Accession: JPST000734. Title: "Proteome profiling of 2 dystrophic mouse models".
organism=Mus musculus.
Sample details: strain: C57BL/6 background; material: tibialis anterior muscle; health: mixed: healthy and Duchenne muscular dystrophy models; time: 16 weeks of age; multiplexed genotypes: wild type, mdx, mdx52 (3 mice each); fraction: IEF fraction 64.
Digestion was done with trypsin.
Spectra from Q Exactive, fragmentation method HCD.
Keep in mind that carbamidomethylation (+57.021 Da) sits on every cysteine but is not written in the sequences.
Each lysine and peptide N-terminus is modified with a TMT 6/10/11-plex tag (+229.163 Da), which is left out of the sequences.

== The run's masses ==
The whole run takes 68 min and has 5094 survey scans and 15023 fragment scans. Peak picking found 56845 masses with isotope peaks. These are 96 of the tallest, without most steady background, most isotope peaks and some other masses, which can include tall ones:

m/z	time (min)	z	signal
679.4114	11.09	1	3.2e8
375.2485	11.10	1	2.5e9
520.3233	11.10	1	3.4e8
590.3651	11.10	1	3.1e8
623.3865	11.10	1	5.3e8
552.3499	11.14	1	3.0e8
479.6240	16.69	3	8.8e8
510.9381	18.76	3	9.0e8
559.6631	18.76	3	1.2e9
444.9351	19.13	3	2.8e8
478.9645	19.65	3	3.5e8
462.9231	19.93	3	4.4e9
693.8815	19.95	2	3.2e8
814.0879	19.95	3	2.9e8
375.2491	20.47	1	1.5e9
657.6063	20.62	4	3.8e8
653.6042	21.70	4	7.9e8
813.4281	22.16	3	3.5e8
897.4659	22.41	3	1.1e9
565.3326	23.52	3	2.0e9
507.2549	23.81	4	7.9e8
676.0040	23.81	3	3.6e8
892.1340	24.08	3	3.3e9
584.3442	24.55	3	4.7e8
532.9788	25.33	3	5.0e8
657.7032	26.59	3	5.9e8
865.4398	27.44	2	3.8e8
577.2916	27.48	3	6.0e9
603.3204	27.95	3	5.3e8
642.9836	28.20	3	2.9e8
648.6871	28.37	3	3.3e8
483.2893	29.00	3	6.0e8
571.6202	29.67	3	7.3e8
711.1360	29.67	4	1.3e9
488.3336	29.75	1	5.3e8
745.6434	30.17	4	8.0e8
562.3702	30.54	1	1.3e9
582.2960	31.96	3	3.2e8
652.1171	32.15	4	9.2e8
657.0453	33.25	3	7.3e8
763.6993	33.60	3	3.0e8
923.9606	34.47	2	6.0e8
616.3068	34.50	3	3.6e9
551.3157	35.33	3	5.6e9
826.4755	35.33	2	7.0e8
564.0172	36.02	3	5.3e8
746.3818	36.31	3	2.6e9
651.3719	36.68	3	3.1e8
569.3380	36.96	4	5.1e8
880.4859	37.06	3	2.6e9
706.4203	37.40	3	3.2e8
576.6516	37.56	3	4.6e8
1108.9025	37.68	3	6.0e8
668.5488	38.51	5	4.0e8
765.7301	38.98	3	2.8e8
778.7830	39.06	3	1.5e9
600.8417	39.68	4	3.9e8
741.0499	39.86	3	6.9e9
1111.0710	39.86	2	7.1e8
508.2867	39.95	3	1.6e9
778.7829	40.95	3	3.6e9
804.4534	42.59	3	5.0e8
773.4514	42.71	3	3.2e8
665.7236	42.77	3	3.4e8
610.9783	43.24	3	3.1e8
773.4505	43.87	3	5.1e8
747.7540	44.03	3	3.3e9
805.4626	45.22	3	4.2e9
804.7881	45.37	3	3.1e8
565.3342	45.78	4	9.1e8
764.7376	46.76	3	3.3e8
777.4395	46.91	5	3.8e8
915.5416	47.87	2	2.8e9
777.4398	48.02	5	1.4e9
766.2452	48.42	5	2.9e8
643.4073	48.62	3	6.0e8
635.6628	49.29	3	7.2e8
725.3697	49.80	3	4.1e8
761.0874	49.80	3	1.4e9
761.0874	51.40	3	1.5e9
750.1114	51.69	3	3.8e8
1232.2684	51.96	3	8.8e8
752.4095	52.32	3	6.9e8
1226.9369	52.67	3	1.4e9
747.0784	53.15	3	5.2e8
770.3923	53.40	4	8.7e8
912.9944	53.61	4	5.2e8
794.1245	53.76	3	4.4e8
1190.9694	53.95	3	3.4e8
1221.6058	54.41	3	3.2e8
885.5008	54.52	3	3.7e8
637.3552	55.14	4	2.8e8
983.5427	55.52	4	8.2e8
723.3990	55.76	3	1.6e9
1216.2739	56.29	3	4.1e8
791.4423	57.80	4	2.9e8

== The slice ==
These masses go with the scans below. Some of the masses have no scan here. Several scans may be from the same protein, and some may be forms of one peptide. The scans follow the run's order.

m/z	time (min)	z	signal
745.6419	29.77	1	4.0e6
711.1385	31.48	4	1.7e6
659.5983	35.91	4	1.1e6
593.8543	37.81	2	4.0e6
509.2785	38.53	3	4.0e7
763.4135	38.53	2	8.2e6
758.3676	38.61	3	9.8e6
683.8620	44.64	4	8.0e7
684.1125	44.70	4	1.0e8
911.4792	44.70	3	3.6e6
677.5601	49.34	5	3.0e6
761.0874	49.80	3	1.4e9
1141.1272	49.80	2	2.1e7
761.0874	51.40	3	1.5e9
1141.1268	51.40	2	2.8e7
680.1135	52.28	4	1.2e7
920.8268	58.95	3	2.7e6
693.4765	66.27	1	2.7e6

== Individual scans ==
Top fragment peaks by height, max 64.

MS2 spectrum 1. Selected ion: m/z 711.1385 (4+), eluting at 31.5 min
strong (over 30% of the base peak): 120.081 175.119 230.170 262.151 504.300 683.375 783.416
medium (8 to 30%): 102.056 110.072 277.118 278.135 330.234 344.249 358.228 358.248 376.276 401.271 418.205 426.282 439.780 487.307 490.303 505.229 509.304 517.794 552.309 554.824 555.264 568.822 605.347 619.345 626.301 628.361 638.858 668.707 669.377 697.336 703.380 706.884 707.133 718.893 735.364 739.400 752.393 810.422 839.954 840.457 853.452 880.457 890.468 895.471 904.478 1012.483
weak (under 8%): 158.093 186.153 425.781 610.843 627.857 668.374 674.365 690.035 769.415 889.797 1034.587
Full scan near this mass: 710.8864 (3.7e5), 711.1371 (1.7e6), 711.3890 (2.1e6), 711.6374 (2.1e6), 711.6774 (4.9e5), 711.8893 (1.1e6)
Explained peaks: 102.06: imm E | 158.09: y_1-NH3 | 175.12: y_1 | 230.17: intact tag | 262.15: y_2 | 330.23: a_1 | 358.23: b_1 | 358.25: b_2++ | 439.78: b_3++ | 487.31: int KE | 504.30: b_4++ | 517.79: y_7++ | 568.82: b_5++ | 619.35: b_6++ | 638.86: y_9++ | 674.37: b_7-H2O++ | 683.38: b_7++ | 703.38: y_10++ | 706.88: precursor-NH3++++ | 707.13: precursor-NH3++++ isotope | 718.89: b_8++ | 783.42: b_9++ | 839.95: b_10++ | 840.46: b_10++ isotope | 853.45: y_13++ | 895.47: b_11-H2O++ | 904.48: b_11++ | 1034.59: y_7
Best hit: QKYEETQAELEASQKESR
ID confidence: 0.99
Protein: Myosin-4 (Myh4, Q5SX39)

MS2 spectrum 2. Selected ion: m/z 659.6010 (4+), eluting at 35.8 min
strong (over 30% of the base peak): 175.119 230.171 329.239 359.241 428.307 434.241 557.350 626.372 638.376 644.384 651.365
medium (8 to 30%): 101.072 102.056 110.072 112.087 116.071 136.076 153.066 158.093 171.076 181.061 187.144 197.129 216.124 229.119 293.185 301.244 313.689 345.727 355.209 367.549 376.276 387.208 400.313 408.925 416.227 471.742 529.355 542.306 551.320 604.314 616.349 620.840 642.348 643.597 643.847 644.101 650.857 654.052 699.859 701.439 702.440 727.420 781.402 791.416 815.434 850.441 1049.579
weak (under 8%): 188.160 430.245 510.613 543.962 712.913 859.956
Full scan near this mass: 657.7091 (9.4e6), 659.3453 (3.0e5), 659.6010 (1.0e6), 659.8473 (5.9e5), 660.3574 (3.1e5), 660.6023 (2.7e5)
Explained peaks: 101.07: imm Q | 102.06: imm E | 112.09: imm R-NH3 | 158.09: y_1-NH3 | 175.12: y_1 | 229.12: int VE | 230.17: intact tag | 301.24: a_1 | 329.24: b_1 | 359.24: y_3 | 367.55: y_9+++ | 400.31: a_2 | 416.23: y_7++ | 428.31: b_2 | 434.24: y_11+++ | 529.36: a_3 | 542.31: y_9-NH3++ | 543.96: y_14+++ | 557.35: b_3 | 626.37: b_4-H2O | 642.35: y_11-NH3++ | 643.60: precursor-CH4SO++++ | 643.85: precursor-CH4SO++++ isotope | 644.10: precursor-CH4SO++++ 2nd isotope | 644.38: b_4 | 650.86: y_11++ | 699.86: y_12-NH3++ | 727.42: b_5-CH4SO | 791.42: b_5 | 815.43: y_14++ | 850.44: y_15-NH3++
Best hit: VVESM[+15.9949]QSTLDAEIRSRNDAIR
ID confidence: 0.50
Other contenders: VVESM[+15.9949]QSTLDAEIRSRNDALR [0.50]
Protein: Myosin-4 (Myh4, Q5SX39) (or a close relative)

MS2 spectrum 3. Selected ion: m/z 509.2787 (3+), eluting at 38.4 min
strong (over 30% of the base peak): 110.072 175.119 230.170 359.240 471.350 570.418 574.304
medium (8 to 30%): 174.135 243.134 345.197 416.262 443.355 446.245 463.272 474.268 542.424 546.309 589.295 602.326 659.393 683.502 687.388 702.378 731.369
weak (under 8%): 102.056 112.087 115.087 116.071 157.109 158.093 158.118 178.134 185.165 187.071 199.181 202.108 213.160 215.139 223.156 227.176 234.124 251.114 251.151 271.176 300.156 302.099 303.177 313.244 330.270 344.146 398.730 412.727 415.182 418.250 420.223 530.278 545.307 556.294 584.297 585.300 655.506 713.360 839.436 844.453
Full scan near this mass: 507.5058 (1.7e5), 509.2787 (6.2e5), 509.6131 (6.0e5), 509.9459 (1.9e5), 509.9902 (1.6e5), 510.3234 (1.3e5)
Explained peaks: 110.07: imm H | 112.09: imm R-NH3 | 157.11: y_1-H2O | 158.09: y_1-NH3 | 175.12: y_1 | 187.07: int DA | 223.16: int LH-CO | 230.17: intact tag | 251.15: int LH | 271.18: y_2-NH3 | 300.16: int DAL | 302.10: int DDA | 344.15: int LDD | 345.20: b_1 | 359.24: y_3 | 412.73: b_5++ | 415.18: int LDDA | 418.25: a_2 | 420.22: y_7++ | 446.25: b_2 | 474.27: y_4 | 546.31: a_3 | 556.29: b_3-H2O | 574.30: b_3 | 584.30: b_8++ | 589.30: y_5 | 659.39: a_4 | 687.39: b_4 | 702.38: y_6 | 839.44: y_7
Best hit: DTQLHLDDALR
ID confidence: 0.99
Protein: Myosin-4 (Myh4, Q5SX39) (or a close relative)

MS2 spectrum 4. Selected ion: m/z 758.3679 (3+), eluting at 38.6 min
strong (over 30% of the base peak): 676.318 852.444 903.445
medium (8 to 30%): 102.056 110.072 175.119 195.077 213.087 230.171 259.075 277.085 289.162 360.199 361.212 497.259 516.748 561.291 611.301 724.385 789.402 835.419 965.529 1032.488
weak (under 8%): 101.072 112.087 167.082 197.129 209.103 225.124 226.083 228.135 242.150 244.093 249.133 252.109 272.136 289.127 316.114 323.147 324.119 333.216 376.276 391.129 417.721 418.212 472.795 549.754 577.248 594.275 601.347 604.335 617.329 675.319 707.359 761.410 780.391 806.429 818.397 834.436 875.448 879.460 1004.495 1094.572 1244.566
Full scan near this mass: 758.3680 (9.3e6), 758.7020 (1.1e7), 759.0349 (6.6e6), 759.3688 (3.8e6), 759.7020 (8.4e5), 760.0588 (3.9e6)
Explained peaks: 101.07: imm Q | 102.06: imm E | 110.07: imm H | 112.09: imm R-NH3 | 175.12: y_1 | 209.10: int HA | 226.08: int NE-H2O | 228.14: int LN | 230.17: intact tag | 242.15: int IQ | 244.09: int NE | 249.13: y_4++ | 252.11: int NH | 259.08: int EM[+15.9949]-H2O | 272.14: y_2-NH3 | 277.09: int EM[+15.9949] | 289.16: y_2 | 316.11: int E[+14.0157]GD | 323.15: int NHA | 333.22: a_1 | 360.20: y_3 | 361.21: b_1 | 391.13: int NEM[+15.9949] | 418.21: y_7-NH3++ | 497.26: y_4 | 561.29: b_3 | 594.28: y_5-NH3 | 611.30: y_5 | 676.32: b_4 | 707.36: y_6-NH3 | 724.39: y_6 | 761.41: a_5 | 789.40: b_5 | 835.42: y_7-NH3 | 852.44: y_7 | 875.45: a_6 | 903.45: b_6 | 965.53: y_8 | 1004.50: a_7 | 1032.49: b_7 | 1094.57: y_9 | 1244.57: b_9-CH4SO
Best hit: ME[+14.0157]GDLNEM[+15.9949]EIQLNHANR
ID confidence: 0.85
Protein: Myosin-4 (Myh4, Q5SX39) (or a close relative)

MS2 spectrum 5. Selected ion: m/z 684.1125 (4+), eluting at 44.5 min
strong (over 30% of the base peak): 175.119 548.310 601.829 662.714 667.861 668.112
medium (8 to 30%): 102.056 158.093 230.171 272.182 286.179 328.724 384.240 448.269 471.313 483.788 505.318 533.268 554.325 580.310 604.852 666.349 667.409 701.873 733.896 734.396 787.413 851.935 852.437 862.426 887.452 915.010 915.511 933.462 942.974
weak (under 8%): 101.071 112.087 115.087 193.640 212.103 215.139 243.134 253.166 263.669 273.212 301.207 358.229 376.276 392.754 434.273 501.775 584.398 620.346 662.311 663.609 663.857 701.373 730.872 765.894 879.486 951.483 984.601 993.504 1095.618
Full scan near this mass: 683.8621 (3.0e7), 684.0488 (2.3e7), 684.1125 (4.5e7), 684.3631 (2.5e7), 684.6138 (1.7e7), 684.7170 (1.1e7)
Explained peaks: 101.07: imm Q | 102.06: imm E | 112.09: imm R-NH3 | 158.09: y_1-NH3 | 175.12: y_1 | 193.64: b_1++ | 230.17: intact tag | 286.18: b_3++ | 533.27: y_4 | 554.33: b_3-NH3 | 580.31: b_8++ | 601.83: y_10++ | 662.31: y_5 | 666.35: y_11++ | 667.41: b_4-NH3 | 667.86: precursor-CH4SO++++ | 668.11: precursor-CH4SO++++ isotope | 701.37: b_10++ | 701.87: b_10++ isotope | 730.87: y_12++ | 765.89: b_11++ | 787.41: y_13++ | 851.94: y_14++ | 852.44: y_14++ isotope | 862.43: y_7 | 887.45: y_15++ | 933.46: y_8 | 942.97: y_16-NH3++ | 951.48: y_16++ | 1095.62: b_8-CH4SO
Best hit: RANLM[+15.9949]QAEIEELRASLEQTER via the M+1 peak
ID confidence: 0.99
Protein: Myosin-4 (Myh4, Q5SX39)

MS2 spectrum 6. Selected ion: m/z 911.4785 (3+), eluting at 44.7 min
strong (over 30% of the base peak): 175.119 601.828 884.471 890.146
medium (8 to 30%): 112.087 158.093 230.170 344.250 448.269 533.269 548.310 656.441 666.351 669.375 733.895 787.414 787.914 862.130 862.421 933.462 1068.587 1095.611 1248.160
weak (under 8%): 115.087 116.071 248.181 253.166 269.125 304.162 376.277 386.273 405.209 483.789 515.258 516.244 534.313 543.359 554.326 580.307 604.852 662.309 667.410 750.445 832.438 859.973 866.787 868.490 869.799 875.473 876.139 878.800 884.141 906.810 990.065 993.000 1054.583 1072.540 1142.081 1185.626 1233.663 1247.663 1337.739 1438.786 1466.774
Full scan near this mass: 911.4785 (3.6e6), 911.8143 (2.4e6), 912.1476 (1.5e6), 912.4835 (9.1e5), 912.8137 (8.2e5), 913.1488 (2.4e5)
Explained peaks: 112.09: imm R-NH3 | 158.09: y_1-NH3 | 175.12: y_1 | 230.17: intact tag | 304.16: y_2 | 386.27: b_1 | 405.21: y_3 | 515.26: y_4-H2O | 516.24: y_4-NH3 | 533.27: y_4 | 543.36: a_3 | 554.33: b_3-NH3 | 580.31: b_8++ | 601.83: y_10++ | 662.31: y_5 | 666.35: y_11++ | 667.41: b_4-NH3 | 787.41: y_13++ | 787.91: y_13++ isotope | 862.42: y_7 | 890.15: precursor-CH4SO+++ | 933.46: y_8 | 1072.54: y_9-NH3 | 1095.61: b_8-CH4SO | 1185.63: y_10-NH3 | 1337.74: b_10-CH4SO | 1466.77: b_11-CH4SO
Best hit: RANLM[+15.9949]QAEIEELRASLEQTER
ID confidence: 0.99
Protein: Myosin-4 (Myh4, Q5SX39)

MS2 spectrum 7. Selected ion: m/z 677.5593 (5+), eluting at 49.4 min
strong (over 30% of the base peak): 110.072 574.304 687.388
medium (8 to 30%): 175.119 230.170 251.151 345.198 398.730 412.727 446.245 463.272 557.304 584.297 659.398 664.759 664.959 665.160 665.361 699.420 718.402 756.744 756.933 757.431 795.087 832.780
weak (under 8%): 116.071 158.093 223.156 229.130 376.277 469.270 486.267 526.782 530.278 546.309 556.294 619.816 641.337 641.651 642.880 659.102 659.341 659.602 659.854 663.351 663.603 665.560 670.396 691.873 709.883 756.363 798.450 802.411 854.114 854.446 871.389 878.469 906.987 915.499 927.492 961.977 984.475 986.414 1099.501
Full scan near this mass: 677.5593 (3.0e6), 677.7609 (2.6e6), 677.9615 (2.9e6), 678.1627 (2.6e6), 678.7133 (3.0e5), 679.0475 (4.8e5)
Compared with scan 3, this peptide measures about 1857.95 Da heavier. Recurring here: scan 3's b_1, b_2, b_3, b_4, b_5++, b_8++ and y_1.
Explained peaks: 110.07: imm H | 158.09: y_1-NH3 | 175.12: y_1 | 223.16: int LH-CO | 230.17: intact tag | 251.15: int LH | 345.20: b_1 | 412.73: b_5++ | 446.25: b_2 | 469.27: b_6++ | 486.27: y_4-CH4SO | 526.78: b_7++ | 546.31: a_3 | 556.29: b_3-H2O | 557.30: y_5-CH4SO | 574.30: b_3 | 584.30: b_8++ | 619.82: b_9++ | 641.65: b_15+++ | 659.40: a_4 | 664.76: precursor-CH4SO^5 | 664.96: precursor-CH4SO^5 isotope | 665.16: precursor-CH4SO^5 2nd isotope | 665.36: precursor-CH4SO^5 3rd isotope | 687.39: b_4 | 798.45: y_7-CH4SO | 854.11: y_20+++ | 854.45: y_20+++ isotope | 927.49: y_8-CH4SO | 961.98: b_15++
Best hit: DTQLHLDDALRGQDDLKEQLAM[+15.9949]VER
ID confidence: 0.90
Protein: Myosin-4 (Myh4, Q5SX39)

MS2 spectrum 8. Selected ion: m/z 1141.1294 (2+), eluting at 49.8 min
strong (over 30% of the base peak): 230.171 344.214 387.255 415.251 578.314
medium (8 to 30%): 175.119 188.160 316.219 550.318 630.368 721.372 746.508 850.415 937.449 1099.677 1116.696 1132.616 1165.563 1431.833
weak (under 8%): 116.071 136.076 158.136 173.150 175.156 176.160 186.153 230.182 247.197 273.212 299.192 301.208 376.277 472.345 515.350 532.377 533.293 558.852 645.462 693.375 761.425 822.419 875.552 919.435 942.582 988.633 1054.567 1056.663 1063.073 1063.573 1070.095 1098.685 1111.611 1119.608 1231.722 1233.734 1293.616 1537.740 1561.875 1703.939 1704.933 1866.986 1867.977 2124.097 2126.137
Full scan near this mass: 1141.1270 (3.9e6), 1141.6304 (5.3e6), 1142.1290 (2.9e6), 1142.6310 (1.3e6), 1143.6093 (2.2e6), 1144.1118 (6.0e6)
Explained peaks: 136.08: imm Y | 175.12: y_1 | 230.17: intact tag | 316.22: a_1 | 344.21: b_1 | 387.26: a_2 | 415.25: b_2 | 515.35: y_2-NH3 | 532.38: y_2 | 550.32: a_3 | 558.85: y_7++ | 578.31: b_3 | 645.46: y_3 | 693.38: a_4 | 721.37: b_4 | 746.51: y_4 | 822.42: a_5 | 850.42: b_5 | 875.55: y_5 | 919.44: b_6-H2O | 937.45: b_6 | 988.63: y_6 | 1098.69: y_7-H2O | 1099.68: y_7-NH3 | 1116.70: y_7 | 1132.62: precursor-NH3++ | 1165.56: b_8 | 1231.72: y_8 | 1293.62: b_9 | 1431.83: y_10 | 1703.94: y_12
Best hit: NAYE[+14.0157]ESLDQLETLKR
ID confidence: 0.90
Protein: Myosin-4 (Myh4, Q5SX39) (or a close relative)

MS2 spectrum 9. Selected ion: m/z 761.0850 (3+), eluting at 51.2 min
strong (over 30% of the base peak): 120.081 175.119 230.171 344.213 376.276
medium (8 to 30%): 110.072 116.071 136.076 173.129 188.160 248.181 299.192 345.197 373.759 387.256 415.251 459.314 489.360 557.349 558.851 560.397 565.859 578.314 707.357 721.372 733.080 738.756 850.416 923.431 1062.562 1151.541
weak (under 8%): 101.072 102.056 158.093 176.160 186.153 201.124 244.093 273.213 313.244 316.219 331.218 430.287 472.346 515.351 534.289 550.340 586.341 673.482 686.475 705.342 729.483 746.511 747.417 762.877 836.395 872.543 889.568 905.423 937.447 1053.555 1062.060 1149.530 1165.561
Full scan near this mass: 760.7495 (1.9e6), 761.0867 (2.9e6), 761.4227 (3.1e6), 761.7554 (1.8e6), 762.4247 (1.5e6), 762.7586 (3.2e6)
Same neutral mass as scan 8, at another charge. A modification may sit on another residue here, which would move the fragments between the two sites. Recurring here: scan 8's b_1, b_2, b_3, y_1 and y_4.
Explained peaks: 101.07: imm Q | 102.06: imm E | 136.08: imm Y | 158.09: y_1-NH3 | 175.12: y_1 | 230.17: intact tag | 316.22: a_1 | 344.21: b_1 | 373.76: y_4++ | 387.26: a_2 | 415.25: b_2 | 515.35: y_2-NH3 | 557.35: y_7-NH3++ | 565.86: y_7++ | 578.31: b_3 | 707.36: b_4 | 729.48: y_4-NH3 | 746.51: y_4 | 836.40: b_5 | 872.54: y_5-NH3 | 889.57: y_5 | 905.42: b_6-H2O | 923.43: b_6 | 1151.54: b_8
Best hit: NAYEESLDQLE[+14.0157]TLKR
ID confidence: 0.90
Protein: Myosin-4 (Myh4, Q5SX39) (or a close relative)

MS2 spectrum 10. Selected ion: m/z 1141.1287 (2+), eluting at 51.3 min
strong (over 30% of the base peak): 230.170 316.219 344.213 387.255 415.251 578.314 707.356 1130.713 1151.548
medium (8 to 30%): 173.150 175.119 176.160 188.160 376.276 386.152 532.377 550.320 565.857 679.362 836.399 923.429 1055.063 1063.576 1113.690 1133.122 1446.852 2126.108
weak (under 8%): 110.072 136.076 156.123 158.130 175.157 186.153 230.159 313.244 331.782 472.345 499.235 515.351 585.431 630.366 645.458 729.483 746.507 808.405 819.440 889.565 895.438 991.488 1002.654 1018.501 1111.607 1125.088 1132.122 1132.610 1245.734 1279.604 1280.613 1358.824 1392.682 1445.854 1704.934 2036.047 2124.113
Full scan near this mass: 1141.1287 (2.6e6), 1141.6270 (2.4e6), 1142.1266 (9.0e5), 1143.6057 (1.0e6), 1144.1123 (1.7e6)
The same precursor as scan 8, but 2 min later. A modification may sit on another residue here, which would move the fragments between the two sites. The peaks in common include that scan's b_1, b_2, b_3, y_1, y_2, y_3 and y_4.
Explained peaks: 136.08: imm Y | 175.12: y_1 | 230.17: intact tag | 316.22: a_1 | 344.21: b_1 | 387.26: a_2 | 415.25: b_2 | 515.35: y_2-NH3 | 532.38: y_2 | 550.32: a_3 | 565.86: y_7++ | 578.31: b_3 | 645.46: y_3 | 679.36: a_4 | 707.36: b_4 | 729.48: y_4-NH3 | 746.51: y_4 | 808.41: a_5 | 836.40: b_5 | 889.57: y_5 | 895.44: a_6 | 923.43: b_6 | 1002.65: y_6 | 1018.50: b_7-H2O | 1113.69: y_7-NH3 | 1130.71: y_7 | 1132.12: precursor-H2O++ | 1132.61: precursor-NH3++ | 1151.55: b_8 | 1245.73: y_8 | 1279.60: b_9 | 1280.61: b_9 isotope | 1358.82: y_9 | 1392.68: b_10 | 1445.85: y_10
Best hit: NAYEESLDQLE[+14.0157]TLKR
ID confidence: 0.90
Protein: Myosin-4 (Myh4, Q5SX39) (or a close relative)

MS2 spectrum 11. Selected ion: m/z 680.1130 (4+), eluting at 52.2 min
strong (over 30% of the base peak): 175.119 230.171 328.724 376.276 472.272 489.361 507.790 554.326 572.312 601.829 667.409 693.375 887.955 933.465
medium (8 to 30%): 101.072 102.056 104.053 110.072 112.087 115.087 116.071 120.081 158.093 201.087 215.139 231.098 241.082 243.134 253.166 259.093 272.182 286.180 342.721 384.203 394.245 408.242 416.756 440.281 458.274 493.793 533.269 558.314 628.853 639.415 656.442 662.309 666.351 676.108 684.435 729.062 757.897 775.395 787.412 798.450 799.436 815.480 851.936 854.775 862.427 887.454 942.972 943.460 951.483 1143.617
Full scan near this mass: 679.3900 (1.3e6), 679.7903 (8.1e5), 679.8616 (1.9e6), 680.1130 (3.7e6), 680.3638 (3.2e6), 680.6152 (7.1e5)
Explained peaks: 101.07: imm Q | 102.06: imm E | 104.05: imm M | 112.09: imm R-NH3 | 158.09: y_1-NH3 | 175.12: y_1 | 201.09: int AE | 215.14: int EI-CO | 230.17: intact tag | 231.10: int TE | 241.08: int EE-H2O | 243.13: int EI | 259.09: int EE | 286.18: b_3++ | 342.72: b_4++ | 408.24: b_5++ | 440.28: b_2-NH3 | 472.27: b_6++ | 507.79: b_7++ | 533.27: y_4 | 554.33: b_3-NH3 | 572.31: b_8++ | 601.83: y_10++ | 628.85: b_9++ | 656.44: a_4 | 662.31: y_5 | 666.35: y_11++ | 667.41: b_4-NH3 | 684.44: b_4 | 693.38: b_10++ | 757.90: b_11++ | 775.40: y_6 | 787.41: y_13++ | 798.45: b_5-NH3 | 815.48: b_5 | 851.94: y_14++ | 862.43: y_7 | 887.45: y_15++ | 887.96: y_15++ isotope | 933.47: y_8 | 942.97: y_16-NH3++ | 951.48: y_16++ | 1143.62: b_8
Best hit: RANLMQAEIEELRASLEQTER via the M+1 peak
ID confidence: 0.99
Protein: Myosin-4 (Myh4, Q5SX39)

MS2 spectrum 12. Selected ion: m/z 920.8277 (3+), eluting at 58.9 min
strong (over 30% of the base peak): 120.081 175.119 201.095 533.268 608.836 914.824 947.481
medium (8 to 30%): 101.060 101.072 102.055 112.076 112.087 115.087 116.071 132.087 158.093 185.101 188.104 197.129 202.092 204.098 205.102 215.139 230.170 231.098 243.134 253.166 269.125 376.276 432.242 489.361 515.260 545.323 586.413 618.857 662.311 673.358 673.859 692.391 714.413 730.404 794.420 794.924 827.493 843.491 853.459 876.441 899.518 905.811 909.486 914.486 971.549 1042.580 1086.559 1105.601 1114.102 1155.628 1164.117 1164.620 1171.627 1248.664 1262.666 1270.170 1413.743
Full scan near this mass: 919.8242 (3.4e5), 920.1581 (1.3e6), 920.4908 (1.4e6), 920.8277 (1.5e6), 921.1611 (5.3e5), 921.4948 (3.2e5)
Explained peaks: none made
Best hit: unknown

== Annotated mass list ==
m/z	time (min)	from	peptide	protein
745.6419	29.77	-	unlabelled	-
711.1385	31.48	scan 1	QKYEETQAELEASQKESR	Myh4
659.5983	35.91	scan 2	VVESM[+15.9949]QSTLDAEIRSRNDAIR (I or L uncertain)	Myh4 (or a close relative)
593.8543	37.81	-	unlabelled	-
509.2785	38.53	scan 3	DTQLHLDDALR	Myh4 (or a close relative)
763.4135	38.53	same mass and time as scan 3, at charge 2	DTQLHLDDALR	Myh4 (or a close relative)
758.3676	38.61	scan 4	ME[+14.0157]GDLNEM[+15.9949]EIQLNHANR	Myh4 (or a close relative)
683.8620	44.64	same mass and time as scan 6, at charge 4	RANLM[+15.9949]QAEIEELRASLEQTER	Myh4
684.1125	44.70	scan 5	RANLM[+15.9949]QAEIEELRASLEQTER via the M+1 peak	Myh4
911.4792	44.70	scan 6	RANLM[+15.9949]QAEIEELRASLEQTER	Myh4
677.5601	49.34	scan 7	DTQLHLDDALRGQDDLKEQLAM[+15.9949]VER	Myh4
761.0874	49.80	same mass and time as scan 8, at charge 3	NAYE[+14.0157]ESLDQLETLKR	Myh4 (or a close relative)
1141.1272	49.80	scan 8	NAYE[+14.0157]ESLDQLETLKR	Myh4 (or a close relative)
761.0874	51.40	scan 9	NAYEESLDQLE[+14.0157]TLKR	Myh4 (or a close relative)
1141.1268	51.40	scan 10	NAYEESLDQLE[+14.0157]TLKR	Myh4 (or a close relative)
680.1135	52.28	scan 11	RANLMQAEIEELRASLEQTER via the M+1 peak	Myh4
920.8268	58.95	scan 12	unlabelled	-
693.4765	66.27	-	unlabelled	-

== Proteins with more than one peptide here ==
- Scans 1, 2, 3, 4, 5, 6, 7, 8, 9, 10 and 11: 7 peptides of Myosin-4 (Myh4, Q5SX39). These scans cover residues 1462-1479, 1490-1504, 1597-1617, 1622-1638 and 1656-1701 of its 1939 residues. 4 of the peptides could also come from a close relative.